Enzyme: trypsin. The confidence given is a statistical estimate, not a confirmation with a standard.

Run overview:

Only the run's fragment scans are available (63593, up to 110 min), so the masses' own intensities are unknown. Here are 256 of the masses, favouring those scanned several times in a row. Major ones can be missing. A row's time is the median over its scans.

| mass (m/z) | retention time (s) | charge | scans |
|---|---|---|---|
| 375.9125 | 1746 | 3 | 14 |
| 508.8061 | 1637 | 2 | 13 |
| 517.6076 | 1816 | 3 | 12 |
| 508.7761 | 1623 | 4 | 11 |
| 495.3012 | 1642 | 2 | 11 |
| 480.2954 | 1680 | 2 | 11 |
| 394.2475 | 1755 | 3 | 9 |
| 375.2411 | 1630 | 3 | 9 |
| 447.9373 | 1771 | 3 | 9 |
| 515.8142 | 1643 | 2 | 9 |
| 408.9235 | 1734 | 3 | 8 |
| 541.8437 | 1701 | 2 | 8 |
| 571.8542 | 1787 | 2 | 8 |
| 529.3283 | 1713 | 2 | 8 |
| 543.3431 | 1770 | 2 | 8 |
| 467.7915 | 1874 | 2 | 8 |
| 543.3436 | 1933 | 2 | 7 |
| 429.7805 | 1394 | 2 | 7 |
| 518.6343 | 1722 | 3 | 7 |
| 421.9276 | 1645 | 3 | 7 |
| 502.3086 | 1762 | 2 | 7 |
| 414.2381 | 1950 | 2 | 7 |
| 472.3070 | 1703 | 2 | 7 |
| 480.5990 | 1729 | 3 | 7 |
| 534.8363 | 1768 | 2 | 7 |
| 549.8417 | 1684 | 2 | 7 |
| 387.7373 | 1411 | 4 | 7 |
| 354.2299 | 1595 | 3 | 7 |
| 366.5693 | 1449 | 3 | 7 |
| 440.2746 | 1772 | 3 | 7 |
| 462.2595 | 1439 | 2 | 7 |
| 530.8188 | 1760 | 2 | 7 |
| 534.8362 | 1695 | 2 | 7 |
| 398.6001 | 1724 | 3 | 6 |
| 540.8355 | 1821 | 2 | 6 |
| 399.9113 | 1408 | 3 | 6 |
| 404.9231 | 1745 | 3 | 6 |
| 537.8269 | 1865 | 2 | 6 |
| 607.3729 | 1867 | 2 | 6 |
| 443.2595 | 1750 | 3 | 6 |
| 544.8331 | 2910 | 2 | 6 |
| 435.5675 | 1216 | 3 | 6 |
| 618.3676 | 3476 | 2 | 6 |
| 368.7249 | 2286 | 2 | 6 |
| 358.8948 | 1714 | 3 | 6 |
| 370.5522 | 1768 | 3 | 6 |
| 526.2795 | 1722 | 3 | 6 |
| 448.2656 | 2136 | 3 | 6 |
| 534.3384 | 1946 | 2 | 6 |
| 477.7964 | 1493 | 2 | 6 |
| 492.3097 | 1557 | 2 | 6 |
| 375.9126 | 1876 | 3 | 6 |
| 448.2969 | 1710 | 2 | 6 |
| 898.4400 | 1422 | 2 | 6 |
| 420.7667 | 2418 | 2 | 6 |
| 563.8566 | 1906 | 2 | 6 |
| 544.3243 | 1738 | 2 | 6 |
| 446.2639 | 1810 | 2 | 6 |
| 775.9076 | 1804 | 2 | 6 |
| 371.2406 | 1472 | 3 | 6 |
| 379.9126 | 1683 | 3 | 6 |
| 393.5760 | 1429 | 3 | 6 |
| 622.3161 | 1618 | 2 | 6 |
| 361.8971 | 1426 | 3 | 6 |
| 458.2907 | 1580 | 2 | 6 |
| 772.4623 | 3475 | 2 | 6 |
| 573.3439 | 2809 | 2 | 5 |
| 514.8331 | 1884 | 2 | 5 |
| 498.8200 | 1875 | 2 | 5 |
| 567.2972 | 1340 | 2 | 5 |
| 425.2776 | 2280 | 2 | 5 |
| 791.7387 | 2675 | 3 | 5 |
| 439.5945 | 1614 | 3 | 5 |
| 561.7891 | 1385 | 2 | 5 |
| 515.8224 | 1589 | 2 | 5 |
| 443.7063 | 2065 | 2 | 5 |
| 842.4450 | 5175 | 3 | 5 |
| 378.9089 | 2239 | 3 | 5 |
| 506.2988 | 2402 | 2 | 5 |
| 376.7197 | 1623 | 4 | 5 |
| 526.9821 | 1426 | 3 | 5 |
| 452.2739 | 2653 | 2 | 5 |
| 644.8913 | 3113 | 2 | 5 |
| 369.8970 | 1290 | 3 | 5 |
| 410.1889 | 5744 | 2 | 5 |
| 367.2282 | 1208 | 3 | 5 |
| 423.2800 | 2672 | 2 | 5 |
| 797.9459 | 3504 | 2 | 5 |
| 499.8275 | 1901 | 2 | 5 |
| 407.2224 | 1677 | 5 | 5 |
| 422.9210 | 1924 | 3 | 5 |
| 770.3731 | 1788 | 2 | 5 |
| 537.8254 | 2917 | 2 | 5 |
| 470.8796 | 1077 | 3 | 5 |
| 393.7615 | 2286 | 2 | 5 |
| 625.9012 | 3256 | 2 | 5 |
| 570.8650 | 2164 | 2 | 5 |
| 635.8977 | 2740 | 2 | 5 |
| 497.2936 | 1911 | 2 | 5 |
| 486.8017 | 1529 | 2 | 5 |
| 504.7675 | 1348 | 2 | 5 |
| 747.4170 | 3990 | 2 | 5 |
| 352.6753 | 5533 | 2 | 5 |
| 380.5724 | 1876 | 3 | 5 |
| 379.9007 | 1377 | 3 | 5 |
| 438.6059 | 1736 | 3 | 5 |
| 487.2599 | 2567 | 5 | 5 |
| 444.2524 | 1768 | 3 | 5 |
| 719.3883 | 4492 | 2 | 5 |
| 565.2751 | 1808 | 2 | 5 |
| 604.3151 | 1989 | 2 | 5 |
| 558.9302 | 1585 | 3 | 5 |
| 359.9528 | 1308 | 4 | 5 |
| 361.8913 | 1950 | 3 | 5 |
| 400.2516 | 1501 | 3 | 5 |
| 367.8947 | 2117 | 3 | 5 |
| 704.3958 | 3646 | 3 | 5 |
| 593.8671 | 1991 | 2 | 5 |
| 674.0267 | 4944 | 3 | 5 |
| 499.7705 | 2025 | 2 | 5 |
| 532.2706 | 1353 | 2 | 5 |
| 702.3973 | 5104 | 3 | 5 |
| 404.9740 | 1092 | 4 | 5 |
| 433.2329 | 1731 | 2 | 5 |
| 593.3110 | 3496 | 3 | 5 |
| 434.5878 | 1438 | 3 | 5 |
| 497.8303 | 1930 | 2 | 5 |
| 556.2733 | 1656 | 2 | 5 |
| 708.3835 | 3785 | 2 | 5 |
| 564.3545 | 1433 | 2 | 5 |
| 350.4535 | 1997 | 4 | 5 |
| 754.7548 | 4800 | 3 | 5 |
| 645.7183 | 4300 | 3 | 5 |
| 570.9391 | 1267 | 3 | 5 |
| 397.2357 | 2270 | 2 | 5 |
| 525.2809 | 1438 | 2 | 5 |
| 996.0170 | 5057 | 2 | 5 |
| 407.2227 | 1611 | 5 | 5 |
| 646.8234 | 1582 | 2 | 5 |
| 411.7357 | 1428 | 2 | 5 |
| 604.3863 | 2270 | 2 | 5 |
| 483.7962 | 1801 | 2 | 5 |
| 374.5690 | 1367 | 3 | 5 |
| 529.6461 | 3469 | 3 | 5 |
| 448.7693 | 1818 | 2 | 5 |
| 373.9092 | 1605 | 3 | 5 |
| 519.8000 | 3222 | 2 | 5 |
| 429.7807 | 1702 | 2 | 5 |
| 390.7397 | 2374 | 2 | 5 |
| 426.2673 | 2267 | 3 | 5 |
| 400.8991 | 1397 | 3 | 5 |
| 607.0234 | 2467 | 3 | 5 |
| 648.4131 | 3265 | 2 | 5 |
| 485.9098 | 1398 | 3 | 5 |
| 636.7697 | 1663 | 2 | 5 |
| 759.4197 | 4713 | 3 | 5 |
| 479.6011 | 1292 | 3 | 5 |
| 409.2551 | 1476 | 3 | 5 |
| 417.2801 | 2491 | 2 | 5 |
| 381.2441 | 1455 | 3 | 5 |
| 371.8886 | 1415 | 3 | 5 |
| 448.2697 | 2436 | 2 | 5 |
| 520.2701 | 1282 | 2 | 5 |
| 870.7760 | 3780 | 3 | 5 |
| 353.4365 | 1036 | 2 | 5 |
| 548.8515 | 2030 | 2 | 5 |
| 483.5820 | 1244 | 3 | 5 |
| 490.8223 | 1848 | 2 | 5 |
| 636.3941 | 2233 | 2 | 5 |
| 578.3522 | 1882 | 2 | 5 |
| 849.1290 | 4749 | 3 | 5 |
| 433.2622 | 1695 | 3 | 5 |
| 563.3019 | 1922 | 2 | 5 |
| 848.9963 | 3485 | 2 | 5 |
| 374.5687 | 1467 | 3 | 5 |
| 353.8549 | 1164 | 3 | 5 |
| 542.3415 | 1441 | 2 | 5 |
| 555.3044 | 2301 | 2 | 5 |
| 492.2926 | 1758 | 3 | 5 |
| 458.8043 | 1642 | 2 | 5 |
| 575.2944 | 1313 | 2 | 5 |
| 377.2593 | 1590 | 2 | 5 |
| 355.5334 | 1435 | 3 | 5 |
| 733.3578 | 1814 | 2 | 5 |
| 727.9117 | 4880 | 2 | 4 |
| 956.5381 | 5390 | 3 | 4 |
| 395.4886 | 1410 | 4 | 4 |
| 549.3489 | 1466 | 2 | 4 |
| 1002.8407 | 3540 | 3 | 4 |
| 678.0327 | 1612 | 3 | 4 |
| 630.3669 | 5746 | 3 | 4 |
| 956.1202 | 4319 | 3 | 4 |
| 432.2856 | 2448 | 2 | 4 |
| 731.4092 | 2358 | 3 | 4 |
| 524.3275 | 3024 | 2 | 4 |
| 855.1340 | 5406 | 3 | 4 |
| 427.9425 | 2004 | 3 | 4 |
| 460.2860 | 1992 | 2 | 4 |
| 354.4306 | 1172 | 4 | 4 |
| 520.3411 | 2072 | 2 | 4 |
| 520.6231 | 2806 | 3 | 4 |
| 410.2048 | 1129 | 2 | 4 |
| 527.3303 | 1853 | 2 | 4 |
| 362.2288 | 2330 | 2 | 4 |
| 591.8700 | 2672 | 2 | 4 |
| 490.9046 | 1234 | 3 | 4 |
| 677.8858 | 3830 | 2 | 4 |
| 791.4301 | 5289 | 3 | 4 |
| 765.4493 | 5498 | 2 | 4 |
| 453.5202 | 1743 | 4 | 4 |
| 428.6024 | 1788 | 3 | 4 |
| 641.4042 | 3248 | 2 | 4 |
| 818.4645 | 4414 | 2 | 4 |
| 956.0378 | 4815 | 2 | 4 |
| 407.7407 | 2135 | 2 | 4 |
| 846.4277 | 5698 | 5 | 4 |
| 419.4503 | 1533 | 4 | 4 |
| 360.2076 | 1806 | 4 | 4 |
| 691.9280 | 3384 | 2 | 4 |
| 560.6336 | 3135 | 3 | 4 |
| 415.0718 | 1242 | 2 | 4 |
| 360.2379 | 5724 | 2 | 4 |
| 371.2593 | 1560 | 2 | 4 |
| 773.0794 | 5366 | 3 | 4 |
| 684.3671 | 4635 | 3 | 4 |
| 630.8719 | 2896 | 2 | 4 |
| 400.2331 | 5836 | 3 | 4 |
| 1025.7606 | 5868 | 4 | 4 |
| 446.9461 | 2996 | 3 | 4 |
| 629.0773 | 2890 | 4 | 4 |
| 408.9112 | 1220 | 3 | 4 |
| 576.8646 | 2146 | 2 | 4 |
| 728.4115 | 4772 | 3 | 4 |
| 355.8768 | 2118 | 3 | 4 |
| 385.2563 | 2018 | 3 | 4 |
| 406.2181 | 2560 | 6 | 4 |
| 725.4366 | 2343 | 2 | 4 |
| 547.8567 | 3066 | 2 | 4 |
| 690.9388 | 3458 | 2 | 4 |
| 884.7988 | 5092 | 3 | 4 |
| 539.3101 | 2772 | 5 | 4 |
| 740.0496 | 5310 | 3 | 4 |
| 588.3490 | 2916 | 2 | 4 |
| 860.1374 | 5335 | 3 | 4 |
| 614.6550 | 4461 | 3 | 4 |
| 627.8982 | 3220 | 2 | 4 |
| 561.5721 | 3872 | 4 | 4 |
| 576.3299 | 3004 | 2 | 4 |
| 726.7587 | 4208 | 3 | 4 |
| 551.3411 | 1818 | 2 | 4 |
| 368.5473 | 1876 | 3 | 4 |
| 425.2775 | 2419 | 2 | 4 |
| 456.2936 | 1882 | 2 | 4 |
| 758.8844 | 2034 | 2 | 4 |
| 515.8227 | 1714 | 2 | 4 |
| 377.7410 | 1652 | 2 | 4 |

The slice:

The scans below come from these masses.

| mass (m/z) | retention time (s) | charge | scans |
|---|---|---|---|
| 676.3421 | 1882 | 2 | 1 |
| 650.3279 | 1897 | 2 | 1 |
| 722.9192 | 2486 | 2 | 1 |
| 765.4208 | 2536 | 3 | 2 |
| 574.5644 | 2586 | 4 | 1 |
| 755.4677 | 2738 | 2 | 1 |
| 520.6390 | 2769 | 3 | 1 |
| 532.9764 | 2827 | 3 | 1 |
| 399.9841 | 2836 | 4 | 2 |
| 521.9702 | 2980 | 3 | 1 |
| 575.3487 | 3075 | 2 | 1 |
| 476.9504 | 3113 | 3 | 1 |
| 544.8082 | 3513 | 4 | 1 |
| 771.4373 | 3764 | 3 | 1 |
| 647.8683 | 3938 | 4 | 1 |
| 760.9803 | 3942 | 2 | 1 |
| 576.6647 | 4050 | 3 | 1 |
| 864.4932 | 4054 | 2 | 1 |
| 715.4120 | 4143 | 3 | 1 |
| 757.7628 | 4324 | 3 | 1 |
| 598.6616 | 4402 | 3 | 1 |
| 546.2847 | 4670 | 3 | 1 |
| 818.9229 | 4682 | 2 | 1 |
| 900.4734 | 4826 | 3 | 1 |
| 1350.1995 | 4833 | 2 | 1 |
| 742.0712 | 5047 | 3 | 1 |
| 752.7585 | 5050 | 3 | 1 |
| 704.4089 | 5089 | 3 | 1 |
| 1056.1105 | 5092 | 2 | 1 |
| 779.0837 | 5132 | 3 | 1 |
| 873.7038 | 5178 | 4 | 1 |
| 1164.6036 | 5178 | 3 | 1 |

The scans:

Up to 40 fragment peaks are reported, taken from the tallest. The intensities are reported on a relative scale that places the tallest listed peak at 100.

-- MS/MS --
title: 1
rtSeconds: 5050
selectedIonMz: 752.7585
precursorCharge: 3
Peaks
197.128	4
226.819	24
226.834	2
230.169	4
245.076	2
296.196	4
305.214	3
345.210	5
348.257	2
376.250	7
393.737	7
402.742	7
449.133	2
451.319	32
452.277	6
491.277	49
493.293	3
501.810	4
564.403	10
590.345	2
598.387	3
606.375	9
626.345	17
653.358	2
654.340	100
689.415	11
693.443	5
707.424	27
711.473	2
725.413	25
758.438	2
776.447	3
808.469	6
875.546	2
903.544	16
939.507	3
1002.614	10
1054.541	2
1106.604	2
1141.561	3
Candidate: (+304.21)-STLTPVVISN(+0.98)MDEIK(+304.21)
Certainty: 0.98
Marked peaks:
- int(PVV), 296.196
- cleaved tag, 305.214
- int(SN(+0.98)MD), 449.133
- y1, 451.319
- b2, 493.293
- y2, 564.403
- b3, 606.375
- b4-18, 689.415
- y3, 693.443
- b4, 707.424
- y4, 808.469
- a6, 875.546
- b6, 903.544
- y5, 939.507
- b7, 1002.614
- y6, 1054.541
- y7, 1141.561

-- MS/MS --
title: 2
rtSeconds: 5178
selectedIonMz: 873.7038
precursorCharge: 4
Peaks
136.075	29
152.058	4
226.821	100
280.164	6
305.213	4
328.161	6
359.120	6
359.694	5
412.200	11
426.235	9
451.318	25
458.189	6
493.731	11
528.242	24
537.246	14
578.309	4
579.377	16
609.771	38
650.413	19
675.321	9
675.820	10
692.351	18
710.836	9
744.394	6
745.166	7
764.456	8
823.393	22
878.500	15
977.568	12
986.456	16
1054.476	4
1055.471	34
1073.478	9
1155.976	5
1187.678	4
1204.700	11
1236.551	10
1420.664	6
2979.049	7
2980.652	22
Candidate: (+304.21)-SADNMYSYLALVQDDPTVQVVNNAQK(+304.21)
Certainty: 0.99
Marked peaks:
- Imm-Y, 136.075
- cleaved tag, 305.213
- int(VNN), 328.161
- int(QDD), 359.120
- int(PTVQ), 426.235
- y1, 451.318
- int(VQDD), 458.189
- b3, 578.309
- y2, 579.377
- y3, 650.413
- b4-17, 675.321
- b4, 692.351
- y4, 764.456
- b5, 823.393
- y5, 878.500
- y6, 977.568
- b6, 986.456
- b7-18, 1055.471
- b7, 1073.478
- y8-17, 1187.678
- y8, 1204.700
- b8, 1236.551
- b10, 1420.664

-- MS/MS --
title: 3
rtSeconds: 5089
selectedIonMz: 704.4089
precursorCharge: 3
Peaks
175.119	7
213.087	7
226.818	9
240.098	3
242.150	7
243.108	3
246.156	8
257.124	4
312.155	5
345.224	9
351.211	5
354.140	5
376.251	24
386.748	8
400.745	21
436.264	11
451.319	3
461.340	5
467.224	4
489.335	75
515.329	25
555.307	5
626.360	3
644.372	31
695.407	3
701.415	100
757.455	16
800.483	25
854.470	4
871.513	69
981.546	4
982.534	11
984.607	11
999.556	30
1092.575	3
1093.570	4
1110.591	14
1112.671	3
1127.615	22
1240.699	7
Candidate: (+304.21)-AIPDVALQQNIEGLVAR
Certainty: 0.99
Marked peaks:
- y1, 175.119
- int(PD), 213.087
- int(LQ), 242.150
- int(QN), 243.108
- y2, 246.156
- int(QQ), 257.124
- int(PDV), 312.155
- y3, 345.224
- b1, 376.251
- a2, 461.340
- b2, 489.335
- y5, 515.329
- y10-18^2, 555.307
- y6-18, 626.360
- y6, 644.372
- b4, 701.415
- y7, 757.455
- b5, 800.483
- y8-17, 854.470
- b6, 871.513
- y9-18, 981.546
- y9-17, 982.534
- b7, 984.607
- y9, 999.556
- y10-17, 1110.591
- b8, 1112.671
- y10, 1127.615

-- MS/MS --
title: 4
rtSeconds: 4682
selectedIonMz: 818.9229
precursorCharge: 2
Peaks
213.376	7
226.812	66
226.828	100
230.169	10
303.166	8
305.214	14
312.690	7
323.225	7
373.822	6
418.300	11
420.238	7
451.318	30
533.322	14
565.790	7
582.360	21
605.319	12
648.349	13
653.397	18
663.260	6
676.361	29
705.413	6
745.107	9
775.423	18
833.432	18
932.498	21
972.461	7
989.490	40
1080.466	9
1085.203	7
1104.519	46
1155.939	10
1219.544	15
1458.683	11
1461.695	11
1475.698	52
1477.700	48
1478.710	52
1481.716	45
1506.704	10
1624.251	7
Candidate: (+304.21)-LDDNAVWTGWR
Certainty: 0.99
Marked peaks:
- cleaved tag, 305.214
- b1, 418.300
- b2, 533.322
- b3, 648.349
- b5, 833.432
- b6, 932.498
- y8-17, 972.461
- y8, 989.490
- y9, 1104.519
- y10, 1219.544

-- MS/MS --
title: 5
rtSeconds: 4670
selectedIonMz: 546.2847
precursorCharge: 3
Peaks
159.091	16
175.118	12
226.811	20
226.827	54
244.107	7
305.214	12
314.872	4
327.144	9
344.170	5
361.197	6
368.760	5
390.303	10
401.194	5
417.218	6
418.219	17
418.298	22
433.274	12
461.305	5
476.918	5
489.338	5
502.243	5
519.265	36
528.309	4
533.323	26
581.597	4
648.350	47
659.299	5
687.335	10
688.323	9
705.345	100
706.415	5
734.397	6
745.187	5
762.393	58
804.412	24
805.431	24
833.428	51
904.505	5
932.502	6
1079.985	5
Same neutral mass as scan 4, in a different charge state and at about the same time. Recurring here: scan 4's b1, b2, b3, b5 and b6.
Candidate: (+304.21)-LDDNAVWTGWR
Certainty: 0.99
Marked peaks:
- Imm-W, 159.091
- y1, 175.118
- int(GW), 244.107
- cleaved tag, 305.214
- y2-17, 344.170
- y2, 361.197
- a1, 390.303
- y3-17, 401.194
- y3, 418.219
- b1, 418.298
- y4-17, 502.243
- y4, 519.265
- b2, 533.323
- b3, 648.350
- y5-18, 687.335
- y5-17, 688.323
- y5, 705.345
- a4, 734.397
- b4, 762.393
- y6, 804.412
- a5, 805.431
- b5, 833.428
- a6, 904.505
- b6, 932.502

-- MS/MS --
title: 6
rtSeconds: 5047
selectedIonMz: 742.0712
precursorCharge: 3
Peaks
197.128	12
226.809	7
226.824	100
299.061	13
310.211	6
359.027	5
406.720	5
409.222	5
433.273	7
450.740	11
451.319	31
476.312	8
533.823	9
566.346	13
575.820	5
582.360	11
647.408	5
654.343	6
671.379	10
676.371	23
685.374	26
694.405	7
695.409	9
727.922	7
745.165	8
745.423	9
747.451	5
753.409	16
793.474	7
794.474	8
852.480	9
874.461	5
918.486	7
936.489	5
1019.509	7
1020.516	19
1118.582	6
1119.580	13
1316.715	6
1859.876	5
Candidate: (+304.21)-DTLNSTITSLEYMK(+304.21)
Certainty: 0.90
Marked peaks:
- y1, 451.319
- y2, 582.360
- y3, 745.423
- y4, 874.461
- b6-18, 918.486
- b6, 936.489

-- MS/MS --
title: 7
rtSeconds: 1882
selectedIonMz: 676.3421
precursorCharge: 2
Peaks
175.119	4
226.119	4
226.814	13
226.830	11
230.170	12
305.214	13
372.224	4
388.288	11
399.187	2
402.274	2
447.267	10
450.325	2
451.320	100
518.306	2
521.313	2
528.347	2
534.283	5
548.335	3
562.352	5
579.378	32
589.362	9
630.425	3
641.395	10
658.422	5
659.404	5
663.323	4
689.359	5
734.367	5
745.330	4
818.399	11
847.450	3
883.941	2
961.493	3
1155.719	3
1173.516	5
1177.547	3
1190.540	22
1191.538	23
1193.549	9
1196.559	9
Candidate: (+304.21)-NDEALNSQ(+0.98)R
Certainty: 0.85
Next best: anything else (prob. 0.15)
Marked peaks:
- y1, 175.119
- cleaved tag, 305.214
- b2, 534.283
- b3, 663.323
- y6, 689.359
- b4, 734.367
- y7, 818.399
- b5, 847.450
- b6, 961.493

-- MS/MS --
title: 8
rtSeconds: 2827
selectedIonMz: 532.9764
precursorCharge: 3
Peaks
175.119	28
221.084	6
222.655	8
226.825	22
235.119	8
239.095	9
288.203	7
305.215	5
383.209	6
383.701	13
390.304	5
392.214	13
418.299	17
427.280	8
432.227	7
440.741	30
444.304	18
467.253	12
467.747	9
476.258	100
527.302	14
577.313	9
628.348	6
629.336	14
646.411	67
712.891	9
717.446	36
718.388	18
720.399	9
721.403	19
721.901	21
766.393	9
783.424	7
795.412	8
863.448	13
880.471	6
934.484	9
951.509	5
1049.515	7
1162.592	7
Candidate: (+304.21)-ILDAPHSDLRR
Certainty: 0.99
Marked peaks:
- y1, 175.119
- y3^2, 222.655
- int(PH), 235.119
- cleaved tag, 305.215
- y6-18^2, 383.209
- y6-17^2, 383.701
- a1, 390.304
- y6^2, 392.214
- b1, 418.299
- y3-17, 427.280
- y7-17^2, 432.227
- y7^2, 440.741
- y3, 444.304
- y8-18^2, 467.253
- y8-17^2, 467.747
- y8^2, 476.258
- precursor-17^3, 527.302
- b8^2, 577.313
- y5-18, 628.348
- y5-17, 629.336
- b3, 646.411
- b4, 717.446
- y6-17, 766.393
- y6, 783.424
- y7-17, 863.448
- y7, 880.471
- y8-17, 934.484
- y8, 951.509
- y9-17, 1049.515
- y10-17, 1162.592

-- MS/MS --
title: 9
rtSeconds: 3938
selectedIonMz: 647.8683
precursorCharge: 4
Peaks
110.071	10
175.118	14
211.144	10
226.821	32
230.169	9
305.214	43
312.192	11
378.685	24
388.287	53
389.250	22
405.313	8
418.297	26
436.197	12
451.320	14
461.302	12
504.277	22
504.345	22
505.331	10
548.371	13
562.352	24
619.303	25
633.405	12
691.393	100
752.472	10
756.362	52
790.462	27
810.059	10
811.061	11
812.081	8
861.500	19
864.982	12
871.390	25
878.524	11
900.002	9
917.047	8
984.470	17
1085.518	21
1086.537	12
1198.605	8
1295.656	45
Candidate: (+304.21)-ISGEVAK(+304.21)PLTLDHDDLTR
Certainty: 0.99
Marked peaks:
- Imm-H, 110.071
- y1, 175.118
- int(PL), 211.144
- cleaved tag, 305.214
- int(PLT), 312.192
- y6^2, 378.685
- y3, 389.250
- b1, 418.297
- y7^2, 436.197
- y4, 504.277
- int(AK(+304.21)), 504.345
- b2, 505.331
- b3, 562.352
- y5, 619.303
- b4, 691.393
- b9^2, 752.472
- y6, 756.362
- b5, 790.462
- b6, 861.500
- y7, 871.390
- y13^2, 900.002
- b12^2, 917.047
- y8, 984.470
- y9, 1085.518
- y10, 1198.605
- y11, 1295.656

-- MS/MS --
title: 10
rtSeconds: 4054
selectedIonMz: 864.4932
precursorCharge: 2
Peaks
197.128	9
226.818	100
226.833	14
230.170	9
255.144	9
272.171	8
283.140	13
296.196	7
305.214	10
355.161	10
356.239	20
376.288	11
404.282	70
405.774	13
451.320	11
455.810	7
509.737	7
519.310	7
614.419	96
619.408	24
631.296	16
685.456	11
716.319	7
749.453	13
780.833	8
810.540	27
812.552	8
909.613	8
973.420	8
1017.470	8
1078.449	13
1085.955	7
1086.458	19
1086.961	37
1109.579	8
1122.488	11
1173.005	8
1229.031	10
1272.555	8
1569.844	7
Candidate: (+304.21)-VDGVFTADPAK(+304.21)
Certainty: 0.90
Marked peaks:
- cleaved tag, 305.214
- a1, 376.288
- b1, 404.282
- y1, 451.320
- b2, 519.310
- y3, 619.408
- b8, 1109.579

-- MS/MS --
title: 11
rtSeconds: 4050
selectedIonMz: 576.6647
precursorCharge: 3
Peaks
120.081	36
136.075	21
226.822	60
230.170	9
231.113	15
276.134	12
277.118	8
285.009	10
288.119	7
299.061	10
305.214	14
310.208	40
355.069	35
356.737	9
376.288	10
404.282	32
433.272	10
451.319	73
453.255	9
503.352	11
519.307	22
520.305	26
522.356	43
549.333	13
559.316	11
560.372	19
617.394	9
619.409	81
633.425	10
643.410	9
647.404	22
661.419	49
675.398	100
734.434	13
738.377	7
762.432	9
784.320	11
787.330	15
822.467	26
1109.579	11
Same neutral mass as scan 10, at another charge and at about the same time. Shared peaks include that scan's b1, b2, b8, y1 and y3.
Candidate: (+304.21)-VDGVFTADPAK(+304.21)
Certainty: 0.99
Marked peaks:
- Imm-F, 120.081
- int(TAD), 288.119
- cleaved tag, 305.214
- y3^2, 310.208
- a1, 376.288
- b1, 404.282
- y1, 451.319
- b2, 519.307
- y2, 522.356
- y3, 619.409
- a4, 647.404
- b4, 675.398
- y4, 734.434
- b5, 822.467
- b8, 1109.579

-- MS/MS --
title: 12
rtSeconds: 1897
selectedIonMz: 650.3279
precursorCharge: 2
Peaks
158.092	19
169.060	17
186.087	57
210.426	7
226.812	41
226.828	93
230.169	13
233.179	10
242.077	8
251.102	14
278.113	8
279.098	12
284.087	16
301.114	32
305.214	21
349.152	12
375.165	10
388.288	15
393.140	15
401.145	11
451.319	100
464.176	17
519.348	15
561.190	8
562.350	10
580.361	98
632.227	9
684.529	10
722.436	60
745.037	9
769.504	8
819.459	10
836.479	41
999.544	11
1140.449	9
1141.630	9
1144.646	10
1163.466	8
Candidate: NADYNAAEK(+304.21)
Certainty: 0.99
Marked peaks:
- a2, 158.092
- b2-17, 169.060
- b2, 186.087
- int(DY-28), 251.102
- int(YN), 278.113
- int(DY), 279.098
- b3-17, 284.087
- b3, 301.114
- cleaved tag, 305.214
- int(YNA), 349.152
- int(DYN), 393.140
- y1, 451.319
- b4, 464.176
- b5-17, 561.190
- y2-18, 562.350
- y2, 580.361
- b6-17, 632.227
- y4, 722.436
- y5-17, 819.459
- y5, 836.479
- y6, 999.544

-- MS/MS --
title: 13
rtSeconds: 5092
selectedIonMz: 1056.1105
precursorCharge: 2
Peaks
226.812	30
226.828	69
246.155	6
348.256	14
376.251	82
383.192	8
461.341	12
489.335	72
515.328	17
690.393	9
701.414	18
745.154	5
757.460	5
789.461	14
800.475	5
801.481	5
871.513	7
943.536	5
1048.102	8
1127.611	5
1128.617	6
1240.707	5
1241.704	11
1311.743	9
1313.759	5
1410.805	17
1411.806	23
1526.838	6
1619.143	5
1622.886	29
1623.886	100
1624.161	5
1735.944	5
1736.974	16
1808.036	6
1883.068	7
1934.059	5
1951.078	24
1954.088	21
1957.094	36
Same neutral mass as scan 3, at another charge and at about the same time. Shared peaks include scan 3's b2, b4, b5, b6, y2, y5, y7 and y10.
Candidate: (+304.21)-AIPDVALQQNIEGLVAR
Certainty: 0.99
Marked peaks:
- y2, 246.155
- a1, 348.256
- b1, 376.251
- int(PDVA), 383.192
- a2, 461.341
- b2, 489.335
- y5, 515.328
- b4, 701.414
- y7, 757.460
- b5, 800.475
- b6, 871.513
- y10, 1127.611
- y10 iso1, 1128.617
- b9, 1240.707
- y12, 1311.743
- y13, 1410.805
- y13 iso1, 1411.806
- y15, 1622.886
- y16, 1735.944

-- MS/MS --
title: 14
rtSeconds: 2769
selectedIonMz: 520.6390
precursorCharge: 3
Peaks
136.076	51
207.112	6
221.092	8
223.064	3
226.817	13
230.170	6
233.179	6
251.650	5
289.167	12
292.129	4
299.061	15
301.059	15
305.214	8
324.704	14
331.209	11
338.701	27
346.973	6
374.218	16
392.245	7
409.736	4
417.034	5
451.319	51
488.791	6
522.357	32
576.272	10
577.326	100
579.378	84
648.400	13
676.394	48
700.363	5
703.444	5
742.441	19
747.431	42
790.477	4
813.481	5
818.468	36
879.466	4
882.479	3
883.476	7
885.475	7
Candidate: (+304.21)-SQGVAAYGAK(+304.21)
Certainty: 0.99
Marked peaks:
- Imm-Y, 136.076
- int(YG), 221.092
- int(AYG), 292.129
- cleaved tag, 305.214
- b1, 392.245
- y1, 451.319
- y2, 522.357
- b3, 577.326
- y3, 579.378
- a4, 648.400
- b4, 676.394
- y4, 742.441
- b5, 747.431
- a6, 790.477
- y5, 813.481
- b6, 818.468

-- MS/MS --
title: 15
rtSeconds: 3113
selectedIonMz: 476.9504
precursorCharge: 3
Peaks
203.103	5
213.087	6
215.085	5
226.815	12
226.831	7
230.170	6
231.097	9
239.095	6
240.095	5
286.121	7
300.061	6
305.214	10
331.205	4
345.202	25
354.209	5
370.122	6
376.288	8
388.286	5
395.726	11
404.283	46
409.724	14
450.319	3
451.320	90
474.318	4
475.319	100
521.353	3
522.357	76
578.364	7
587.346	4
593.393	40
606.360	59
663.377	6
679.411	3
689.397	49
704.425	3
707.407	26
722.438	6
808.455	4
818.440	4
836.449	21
Candidate: (+304.21)-VAMTEAAK(+304.21)
Certainty: 0.99
Marked peaks:
- int(TE-28), 203.103
- int(TE-18), 213.087
- int(TE), 231.097
- cleaved tag, 305.214
- a1, 376.288
- b1, 404.283
- y1, 451.320
- b2, 475.319
- y2, 522.357
- a3, 578.364
- y3, 593.393
- b3, 606.360
- a4, 679.411
- b4-18, 689.397
- y4-18, 704.425
- b4, 707.407
- y4, 722.438
- a5, 808.455
- b5-18, 818.440
- b5, 836.449

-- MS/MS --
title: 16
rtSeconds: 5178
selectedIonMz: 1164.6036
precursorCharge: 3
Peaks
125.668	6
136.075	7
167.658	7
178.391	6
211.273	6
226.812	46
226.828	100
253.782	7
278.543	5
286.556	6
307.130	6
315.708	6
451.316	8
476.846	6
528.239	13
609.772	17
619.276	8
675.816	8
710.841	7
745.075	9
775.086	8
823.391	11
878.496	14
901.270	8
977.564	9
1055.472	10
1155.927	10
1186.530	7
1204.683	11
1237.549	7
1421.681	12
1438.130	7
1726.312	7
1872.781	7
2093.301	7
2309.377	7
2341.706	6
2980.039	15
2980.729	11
The same neutral mass as scan 2, at another charge and at about the same time. Recurring here: that scan's b5, y1, y5, y6 and y8.
Candidate: (+304.21)-SADNMYSYLALVQDDPTVQVVNNAQK(+304.21)
Certainty: 0.60
Next best: anything else (prob. 0.40)
Marked peaks:
- Imm-Y, 136.075
- y1, 451.316
- b5, 823.391
- y5, 878.496
- y6, 977.564
- b7-18, 1055.472
- y8, 1204.683

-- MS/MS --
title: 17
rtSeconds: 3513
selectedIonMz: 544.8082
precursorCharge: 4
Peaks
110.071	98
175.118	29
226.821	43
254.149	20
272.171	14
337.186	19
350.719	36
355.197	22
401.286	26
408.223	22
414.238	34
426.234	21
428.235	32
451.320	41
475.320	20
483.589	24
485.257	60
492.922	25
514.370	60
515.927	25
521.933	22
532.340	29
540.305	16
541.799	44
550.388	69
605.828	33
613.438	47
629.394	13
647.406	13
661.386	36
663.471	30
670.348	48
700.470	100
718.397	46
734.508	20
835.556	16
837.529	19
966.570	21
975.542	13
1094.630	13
Candidate: (+304.21)-IGGEGHNLQEHSVILIR
Certainty: 0.99
Marked peaks:
- Imm-H, 110.071
- y1, 175.118
- y3, 401.286
- b6^2, 428.235
- b2, 475.320
- b7^2, 485.257
- b11^3, 492.922
- y4, 514.370
- b12^3, 521.933
- b3, 532.340
- precursor-18^4, 540.305
- b8^2, 541.799
- b9^2, 605.828
- y5, 613.438
- b4, 661.386
- b10^2, 670.348
- y6, 700.470
- b5, 718.397
- y7, 837.529
- y8, 966.570
- y9, 1094.630

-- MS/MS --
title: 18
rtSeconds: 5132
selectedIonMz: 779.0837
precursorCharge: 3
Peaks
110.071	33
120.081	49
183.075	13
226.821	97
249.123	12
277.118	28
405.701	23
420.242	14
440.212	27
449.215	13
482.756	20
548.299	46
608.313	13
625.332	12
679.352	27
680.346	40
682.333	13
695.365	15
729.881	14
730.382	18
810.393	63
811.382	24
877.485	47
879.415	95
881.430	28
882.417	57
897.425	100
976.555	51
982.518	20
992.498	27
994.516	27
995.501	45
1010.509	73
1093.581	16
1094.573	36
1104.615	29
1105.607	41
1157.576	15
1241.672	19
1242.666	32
Candidate: (+304.21)-DFN(+0.98)EALVHQVVVAYAAGAR
Certainty: 0.95
Marked peaks:
- Imm-H, 110.071
- Imm-F, 120.081
- b1, 420.242
- y6, 608.313
- y7, 679.352
- b9^2, 680.346
- b3, 682.333
- b10^2, 729.881
- b10^2 iso1, 730.382
- b4, 811.382
- y9, 877.485
- b5, 882.417
- y10, 976.555
- b6, 995.501
- b7, 1094.573
- y11, 1104.615
- y12, 1241.672

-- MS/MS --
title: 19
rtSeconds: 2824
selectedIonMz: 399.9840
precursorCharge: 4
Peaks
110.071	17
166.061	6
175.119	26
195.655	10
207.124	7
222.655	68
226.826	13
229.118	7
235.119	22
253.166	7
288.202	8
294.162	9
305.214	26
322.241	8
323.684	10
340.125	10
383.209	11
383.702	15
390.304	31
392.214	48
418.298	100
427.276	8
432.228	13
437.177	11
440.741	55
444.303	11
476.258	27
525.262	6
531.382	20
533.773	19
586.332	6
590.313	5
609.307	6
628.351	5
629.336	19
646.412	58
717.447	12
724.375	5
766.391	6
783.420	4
Same neutral mass as scan 8, at another charge and at about the same time. Recurring here: scan 8's b4, y1, y3, y3^2, y6, y6^2, y7^2 and y8^2.
Candidate: (+304.21)-ILDAPHSDLRR
Certainty: 0.99
Marked peaks:
- Imm-H, 110.071
- y1, 175.119
- int(PH-28), 207.124
- y3^2, 222.655
- int(LD), 229.118
- int(PH), 235.119
- y7^3, 294.162
- cleaved tag, 305.214
- y5^2, 323.684
- int(HSD), 340.125
- y6-18^2, 383.209
- y6-17^2, 383.702
- a1, 390.304
- y6^2, 392.214
- b1, 418.298
- y3-17, 427.276
- y7-17^2, 432.228
- int(PHSD), 437.177
- y7^2, 440.741
- y3, 444.303
- y8^2, 476.258
- y9-17^2, 525.262
- b2, 531.382
- y9^2, 533.773
- y10^2, 590.313
- y5-18, 628.351
- y5-17, 629.336
- b3, 646.412
- b4, 717.447
- y6-17, 766.391
- y6, 783.420

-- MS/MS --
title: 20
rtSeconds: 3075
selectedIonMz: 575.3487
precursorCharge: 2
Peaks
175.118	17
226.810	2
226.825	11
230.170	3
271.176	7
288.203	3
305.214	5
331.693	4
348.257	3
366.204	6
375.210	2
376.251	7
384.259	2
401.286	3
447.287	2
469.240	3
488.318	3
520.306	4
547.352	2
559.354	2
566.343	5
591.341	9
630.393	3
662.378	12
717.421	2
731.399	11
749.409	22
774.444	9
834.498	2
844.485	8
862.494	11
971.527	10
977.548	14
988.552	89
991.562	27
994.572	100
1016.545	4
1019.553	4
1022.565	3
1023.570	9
Candidate: (+304.21)-AGSAASLIR
Certainty: 0.99
Marked peaks:
- y1, 175.118
- y2-17, 271.176
- y2, 288.203
- cleaved tag, 305.214
- a1, 348.257
- b1, 376.251
- y3-17, 384.259
- y3, 401.286
- y4, 488.318
- b3, 520.306
- y5, 559.354
- precursor-18^2, 566.343
- b4, 591.341
- y6, 630.393
- b5, 662.378
- y7, 717.421
- b6-18, 731.399
- b6, 749.409
- y8, 774.444
- a7, 834.498
- b7-18, 844.485
- b7, 862.494

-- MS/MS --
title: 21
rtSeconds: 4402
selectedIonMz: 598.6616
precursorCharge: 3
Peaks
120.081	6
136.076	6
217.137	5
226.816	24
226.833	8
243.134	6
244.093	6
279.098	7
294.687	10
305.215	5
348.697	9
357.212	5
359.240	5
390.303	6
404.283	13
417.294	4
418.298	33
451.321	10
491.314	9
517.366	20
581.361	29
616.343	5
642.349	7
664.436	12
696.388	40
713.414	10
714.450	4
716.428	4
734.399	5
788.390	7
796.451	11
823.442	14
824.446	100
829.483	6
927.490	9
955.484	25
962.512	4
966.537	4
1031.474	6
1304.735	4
Candidate: (+304.21)-VLFVDQGDEQALR
Certainty: 0.90
Marked peaks:
- Imm-F, 120.081
- cleaved tag, 305.215
- y3, 359.240
- b1, 404.283
- b2, 517.366
- y5, 616.343
- b3, 664.436
- y7, 788.390
- y9, 1031.474

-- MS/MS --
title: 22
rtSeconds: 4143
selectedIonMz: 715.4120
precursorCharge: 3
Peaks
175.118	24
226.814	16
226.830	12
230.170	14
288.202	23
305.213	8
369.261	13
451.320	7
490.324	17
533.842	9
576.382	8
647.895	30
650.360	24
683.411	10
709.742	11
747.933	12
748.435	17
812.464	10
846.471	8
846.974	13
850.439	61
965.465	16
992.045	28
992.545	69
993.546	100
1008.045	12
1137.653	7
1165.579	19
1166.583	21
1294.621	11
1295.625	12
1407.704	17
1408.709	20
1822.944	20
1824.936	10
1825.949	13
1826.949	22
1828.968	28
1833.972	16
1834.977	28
Candidate: (+304.21)-K(+304.21)LESLDAEQSFIR
Certainty: 0.99
Marked peaks:
- y1, 175.118
- y2, 288.202
- cleaved tag, 305.213
- b1^2, 369.261
- b3^2, 490.324
- b4^2, 533.842
- b6^2, 647.895
- y5, 650.360
- b7^2, 683.411
- b8^2, 747.933
- b8^2 iso1, 748.435
- b10-18^2, 846.471
- b10-17^2, 846.974
- y7, 850.439
- y8, 965.465
- y10, 1165.579
- y10 iso1, 1166.583
- y11, 1294.621
- y11 iso1, 1295.625
- y12, 1407.704
- y12 iso1, 1408.709

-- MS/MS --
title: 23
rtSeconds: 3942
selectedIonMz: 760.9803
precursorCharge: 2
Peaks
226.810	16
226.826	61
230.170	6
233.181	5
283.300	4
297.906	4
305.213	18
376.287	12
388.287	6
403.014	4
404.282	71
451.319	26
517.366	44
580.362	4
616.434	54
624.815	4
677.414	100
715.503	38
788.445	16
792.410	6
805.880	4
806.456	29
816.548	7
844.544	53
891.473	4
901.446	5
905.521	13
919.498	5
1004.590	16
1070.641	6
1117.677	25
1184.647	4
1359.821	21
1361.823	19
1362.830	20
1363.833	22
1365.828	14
Candidate: (+304.21)-VIVVEPEK(+304.21)
Certainty: 0.99
Marked peaks:
- cleaved tag, 305.213
- a1, 376.287
- b1, 404.282
- y1, 451.319
- b2, 517.366
- y2, 580.362
- b3, 616.434
- y3, 677.414
- b4, 715.503
- y4-18, 788.445
- y4, 806.456
- a5, 816.548
- b5, 844.544
- y5, 905.521
- y6, 1004.590
- b7, 1070.641
- y7, 1117.677

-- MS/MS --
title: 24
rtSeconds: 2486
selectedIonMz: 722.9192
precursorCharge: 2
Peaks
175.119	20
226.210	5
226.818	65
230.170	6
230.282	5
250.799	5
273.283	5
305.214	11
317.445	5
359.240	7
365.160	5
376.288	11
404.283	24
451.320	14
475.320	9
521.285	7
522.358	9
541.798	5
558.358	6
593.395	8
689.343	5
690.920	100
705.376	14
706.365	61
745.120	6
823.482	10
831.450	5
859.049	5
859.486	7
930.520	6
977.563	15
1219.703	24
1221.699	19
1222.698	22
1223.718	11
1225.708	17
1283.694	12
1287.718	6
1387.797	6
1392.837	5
Compared with scan 15, this peptide measures about 15.99 Da heavier. Shared peaks include scan 15's b1, b2, y1, y2 and y3.
Candidate: (+304.21)-VAM(+15.99)TEAAK(+304.21)
Certainty: 0.99
Marked peaks:
- cleaved tag, 305.214
- a1, 376.288
- b1, 404.283
- y1, 451.320
- b2, 475.320
- y7^2, 521.285
- y2, 522.358
- b3-64, 558.358
- y3, 593.395
- precursor-64^2, 690.920
- y5, 823.482
- b6-64, 859.486
- b7-64, 930.520
- y7-64, 977.563

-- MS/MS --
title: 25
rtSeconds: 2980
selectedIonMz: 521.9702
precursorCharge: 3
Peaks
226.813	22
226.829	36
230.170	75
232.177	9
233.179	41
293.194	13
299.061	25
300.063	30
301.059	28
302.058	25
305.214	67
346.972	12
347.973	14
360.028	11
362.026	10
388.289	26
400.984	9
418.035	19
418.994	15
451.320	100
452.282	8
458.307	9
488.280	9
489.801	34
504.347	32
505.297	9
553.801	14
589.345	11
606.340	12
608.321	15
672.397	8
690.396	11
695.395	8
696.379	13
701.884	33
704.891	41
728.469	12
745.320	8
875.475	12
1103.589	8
Candidate: (+304.21)-RVEGQTMILGR
Certainty: 0.90
Marked peaks:
- cleaved tag, 305.214
- y4, 458.307
- b6^2, 488.280
- b7^2, 553.801
- y5, 589.345
- b3-17, 672.397
- y6, 690.396
- b10^2, 695.395
- y8, 875.475
- y10, 1103.589

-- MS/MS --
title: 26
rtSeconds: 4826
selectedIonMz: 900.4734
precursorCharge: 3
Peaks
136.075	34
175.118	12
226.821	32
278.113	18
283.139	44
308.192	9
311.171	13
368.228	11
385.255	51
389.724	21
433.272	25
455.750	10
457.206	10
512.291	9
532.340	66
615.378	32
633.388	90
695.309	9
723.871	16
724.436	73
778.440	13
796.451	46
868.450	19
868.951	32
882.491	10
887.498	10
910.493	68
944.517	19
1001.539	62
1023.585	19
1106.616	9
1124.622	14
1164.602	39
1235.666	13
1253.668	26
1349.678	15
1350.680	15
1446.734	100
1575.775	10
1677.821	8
Candidate: (+304.21)-GAVTYNLTEPGQYGGYPLEPLR
Certainty: 0.99
Marked peaks:
- Imm-Y, 136.075
- y1, 175.118
- int(YN), 278.113
- int(PGQ), 283.139
- y3-17, 368.228
- y3, 385.255
- b2, 433.272
- b3, 532.340
- b4-18, 615.378
- b4, 633.388
- y13^2, 723.871
- y6, 724.436
- b5-18, 778.440
- b5, 796.451
- y7, 887.498
- b6, 910.493
- y8, 944.517
- y9, 1001.539
- b7, 1023.585
- b8-18, 1106.616
- b8, 1124.622
- y10, 1164.602
- b9-18, 1235.666
- b9, 1253.668
- y12, 1349.678
- y12 iso1, 1350.680
- y13, 1446.734
- y14, 1575.775

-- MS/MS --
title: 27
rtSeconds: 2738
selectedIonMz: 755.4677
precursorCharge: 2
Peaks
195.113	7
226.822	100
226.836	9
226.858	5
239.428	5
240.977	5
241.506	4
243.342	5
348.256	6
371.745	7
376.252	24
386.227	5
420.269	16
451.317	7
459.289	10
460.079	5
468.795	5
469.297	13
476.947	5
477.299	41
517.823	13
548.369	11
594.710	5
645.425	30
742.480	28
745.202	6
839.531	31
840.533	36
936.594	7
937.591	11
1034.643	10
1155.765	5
Candidate: (+304.21)-ATPPPPPPK(+304.21)
Certainty: 0.99
Marked peaks:
- int(PP), 195.113
- a1, 348.256
- y4^2, 371.745
- b1, 376.252
- y5^2, 420.269
- y1, 451.317
- b2-18, 459.289
- y6^2, 468.795
- b2, 477.299
- y2, 548.369
- y3, 645.425
- y4, 742.480
- y5, 839.531

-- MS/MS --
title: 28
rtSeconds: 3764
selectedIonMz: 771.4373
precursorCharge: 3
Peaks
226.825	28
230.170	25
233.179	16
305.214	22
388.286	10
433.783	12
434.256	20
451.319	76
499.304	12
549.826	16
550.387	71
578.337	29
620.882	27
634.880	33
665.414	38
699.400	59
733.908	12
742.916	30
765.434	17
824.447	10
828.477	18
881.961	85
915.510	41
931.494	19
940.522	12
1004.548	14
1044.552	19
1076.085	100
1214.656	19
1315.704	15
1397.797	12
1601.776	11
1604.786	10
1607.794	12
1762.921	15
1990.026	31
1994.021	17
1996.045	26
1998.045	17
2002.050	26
Candidate: (+304.21)-EK(+304.21)MTGLESYDVK(+304.21)
Certainty: 0.99
Marked peaks:
- cleaved tag, 305.214
- b2^2, 433.783
- b1, 434.256
- y1, 451.319
- b3^2, 499.304
- b4^2, 549.826
- y2, 550.387
- b5^2, 578.337
- b6^2, 634.880
- y3, 665.414
- b7^2, 699.400
- b8-18^2, 733.908
- b8^2, 742.916
- precursor-18^3, 765.434
- b9^2, 824.447
- y4, 828.477
- b10^2, 881.961
- y5, 915.510
- b11^2, 931.494
- y6, 1044.552
- y8, 1214.656
- y9, 1315.704
- b7, 1397.797
- b10, 1762.921

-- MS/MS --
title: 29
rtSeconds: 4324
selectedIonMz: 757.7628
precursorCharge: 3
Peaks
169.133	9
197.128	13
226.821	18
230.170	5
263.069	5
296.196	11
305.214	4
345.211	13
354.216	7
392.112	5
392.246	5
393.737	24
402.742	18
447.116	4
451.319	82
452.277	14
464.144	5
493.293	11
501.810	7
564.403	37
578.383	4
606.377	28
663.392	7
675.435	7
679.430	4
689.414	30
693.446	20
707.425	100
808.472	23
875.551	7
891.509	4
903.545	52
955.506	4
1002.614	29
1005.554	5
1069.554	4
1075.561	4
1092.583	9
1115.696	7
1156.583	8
Compared with scan 1, this peptide measures about 15.01 Da heavier. The peaks in common include scan 1's b3, b4, b6, b7, y1, y2, y3 and y4. Moved by the same mass: that scan's y6 to 1069.554, y7 to 1156.583.
Candidate: (+304.21)-STLTPVVISNM(+15.99)DEIK(+304.21)
Certainty: 0.99
Marked peaks:
- int(PV-28), 169.133
- int(PV), 197.128
- int(M(+15.99)D), 263.069
- int(PVV), 296.196
- cleaved tag, 305.214
- int(M(+15.99)DE), 392.112
- b1, 392.246
- y1, 451.319
- int(SNM(+15.99)D), 464.144
- b2, 493.293
- y2, 564.403
- a3, 578.383
- b3, 606.377
- y3-18, 675.435
- a4, 679.430
- b4-18, 689.414
- y3, 693.446
- b4, 707.425
- y4, 808.472
- a6, 875.551
- y5-64, 891.509
- b6, 903.545
- y5, 955.506
- b7, 1002.614
- y6-64, 1005.554
- y6, 1069.554
- y7-64, 1092.583
- b8, 1115.696
- y7, 1156.583

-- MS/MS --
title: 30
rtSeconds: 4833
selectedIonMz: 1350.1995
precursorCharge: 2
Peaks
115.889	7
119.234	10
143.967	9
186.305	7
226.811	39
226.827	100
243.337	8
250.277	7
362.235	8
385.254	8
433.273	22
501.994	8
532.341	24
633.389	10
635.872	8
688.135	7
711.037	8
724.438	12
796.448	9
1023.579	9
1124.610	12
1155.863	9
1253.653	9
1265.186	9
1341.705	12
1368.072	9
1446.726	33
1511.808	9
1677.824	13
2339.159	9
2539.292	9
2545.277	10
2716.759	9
Same neutral mass as scan 26, in a different charge state and at about the same time. Shared peaks include scan 26's b3, b4, b5, b7, b9, y3, y6 and y13.
Candidate: (+304.21)-GAVTYNLTEPGQYGGYPLEPLR
Certainty: 0.90
Marked peaks:
- b1, 362.235
- y3, 385.254
- b2, 433.273
- b3, 532.341
- b4, 633.389
- y6, 724.438
- b5, 796.448
- b7, 1023.579
- b9, 1253.653
- y13, 1446.726

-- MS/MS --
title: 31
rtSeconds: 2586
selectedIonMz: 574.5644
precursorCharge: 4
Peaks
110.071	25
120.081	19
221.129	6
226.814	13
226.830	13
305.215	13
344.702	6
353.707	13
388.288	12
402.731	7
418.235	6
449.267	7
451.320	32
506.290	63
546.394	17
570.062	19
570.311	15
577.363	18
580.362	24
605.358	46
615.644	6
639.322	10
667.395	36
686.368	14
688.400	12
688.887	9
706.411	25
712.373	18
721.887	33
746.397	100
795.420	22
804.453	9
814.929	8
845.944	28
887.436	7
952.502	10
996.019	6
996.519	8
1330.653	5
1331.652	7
Candidate: (+304.21)-SGGVTFAARPQDHSQ(+0.98)K(+304.21)
Certainty: 0.99
Marked peaks:
- Imm-H, 110.071
- Imm-F, 120.081
- cleaved tag, 305.215
- y4^2, 402.731
- b2, 449.267
- y1, 451.320
- b3, 506.290
- precursor-18^4, 570.062
- precursor-17^4, 570.311
- a4, 577.363
- y2, 580.362
- b4, 605.358
- b15^3, 615.644
- y3, 667.395
- y9^2, 686.368
- b5-18, 688.400
- b11^2, 688.887
- b5, 706.411
- y10^2, 721.887
- b12^2, 746.397
- y11^2, 795.420
- y4, 804.453
- b13^2, 814.929
- y12^2, 845.944
- y15^2, 952.502

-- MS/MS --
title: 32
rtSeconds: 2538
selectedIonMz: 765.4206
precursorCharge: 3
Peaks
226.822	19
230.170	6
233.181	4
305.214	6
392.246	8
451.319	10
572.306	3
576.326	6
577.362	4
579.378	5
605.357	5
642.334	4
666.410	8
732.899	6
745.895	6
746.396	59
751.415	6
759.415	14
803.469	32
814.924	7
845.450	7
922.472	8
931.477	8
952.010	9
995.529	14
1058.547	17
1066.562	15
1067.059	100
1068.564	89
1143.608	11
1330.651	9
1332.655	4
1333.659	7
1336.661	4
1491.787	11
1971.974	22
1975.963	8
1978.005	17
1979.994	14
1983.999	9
Relative to scan 31, the neutral mass is about 0.99 Da lighter. The peaks in common include that scan's b4, b12^2, b13^2 and y1. Shifted by that mass, divided by the ion's charge: scan 31's y2 to 579.378, y3 to 666.410, y4 to 803.469, y12^2 to 845.450, y15^2 to 952.010.
Candidate: (+304.21)-SGGVTFAARPQDHSQK(+304.21)
Certainty: 0.99
Marked peaks:
- cleaved tag, 305.214
- b1, 392.246
- y1, 451.319
- y7^2, 572.306
- b9^2, 576.326
- a4, 577.362
- y2, 579.378
- b4, 605.357
- y3, 666.410
- b12^2, 746.396
- precursor-18^3, 759.415
- y4, 803.469
- b13^2, 814.924
- y12^2, 845.450
- b15^2, 922.472
- y15^2, 952.010
- y7, 1143.608
- b12, 1491.787

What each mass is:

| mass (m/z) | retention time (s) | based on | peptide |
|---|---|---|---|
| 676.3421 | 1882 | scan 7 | (+304.21)-NDEALNSQ(+0.98)R |
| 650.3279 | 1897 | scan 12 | NADYNAAEK(+304.21) |
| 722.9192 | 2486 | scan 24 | (+304.21)-VAM(+15.99)TEAAK(+304.21) |
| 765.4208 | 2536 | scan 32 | (+304.21)-SGGVTFAARPQDHSQK(+304.21) |
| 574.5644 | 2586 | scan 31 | (+304.21)-SGGVTFAARPQDHSQ(+0.98)K(+304.21) |
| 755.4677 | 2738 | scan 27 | (+304.21)-ATPPPPPPK(+304.21) |
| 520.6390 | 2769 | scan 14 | (+304.21)-SQGVAAYGAK(+304.21) |
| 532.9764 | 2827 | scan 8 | (+304.21)-ILDAPHSDLRR |
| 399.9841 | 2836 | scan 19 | (+304.21)-ILDAPHSDLRR |
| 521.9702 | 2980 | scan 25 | (+304.21)-RVEGQTMILGR |
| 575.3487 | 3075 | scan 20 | (+304.21)-AGSAASLIR |
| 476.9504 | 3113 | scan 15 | (+304.21)-VAMTEAAK(+304.21) |
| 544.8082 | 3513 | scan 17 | (+304.21)-IGGEGHNLQEHSVILIR |
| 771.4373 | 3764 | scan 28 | (+304.21)-EK(+304.21)MTGLESYDVK(+304.21) |
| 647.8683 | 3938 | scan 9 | (+304.21)-ISGEVAK(+304.21)PLTLDHDDLTR |
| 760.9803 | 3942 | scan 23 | (+304.21)-VIVVEPEK(+304.21) |
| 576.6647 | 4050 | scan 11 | (+304.21)-VDGVFTADPAK(+304.21) |
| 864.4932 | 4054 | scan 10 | (+304.21)-VDGVFTADPAK(+304.21) |
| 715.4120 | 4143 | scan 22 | (+304.21)-K(+304.21)LESLDAEQSFIR |
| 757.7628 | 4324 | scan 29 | (+304.21)-STLTPVVISNM(+15.99)DEIK(+304.21) |
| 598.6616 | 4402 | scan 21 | (+304.21)-VLFVDQGDEQALR |
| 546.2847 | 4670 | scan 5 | (+304.21)-LDDNAVWTGWR |
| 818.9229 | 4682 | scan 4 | (+304.21)-LDDNAVWTGWR |
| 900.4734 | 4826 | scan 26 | (+304.21)-GAVTYNLTEPGQYGGYPLEPLR |
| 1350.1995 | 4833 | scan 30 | (+304.21)-GAVTYNLTEPGQYGGYPLEPLR |
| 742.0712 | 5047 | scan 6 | (+304.21)-DTLNSTITSLEYMK(+304.21) |
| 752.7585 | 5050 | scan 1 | (+304.21)-STLTPVVISN(+0.98)MDEIK(+304.21) |
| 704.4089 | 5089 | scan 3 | (+304.21)-AIPDVALQQNIEGLVAR |
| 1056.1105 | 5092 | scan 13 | (+304.21)-AIPDVALQQNIEGLVAR |
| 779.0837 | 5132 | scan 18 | (+304.21)-DFN(+0.98)EALVHQVVVAYAAGAR |
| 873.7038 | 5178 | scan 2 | (+304.21)-SADNMYSYLALVQDDPTVQVVNNAQK(+304.21) |
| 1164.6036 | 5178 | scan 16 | (+304.21)-SADNMYSYLALVQDDPTVQVVNNAQK(+304.21) (uncertain) |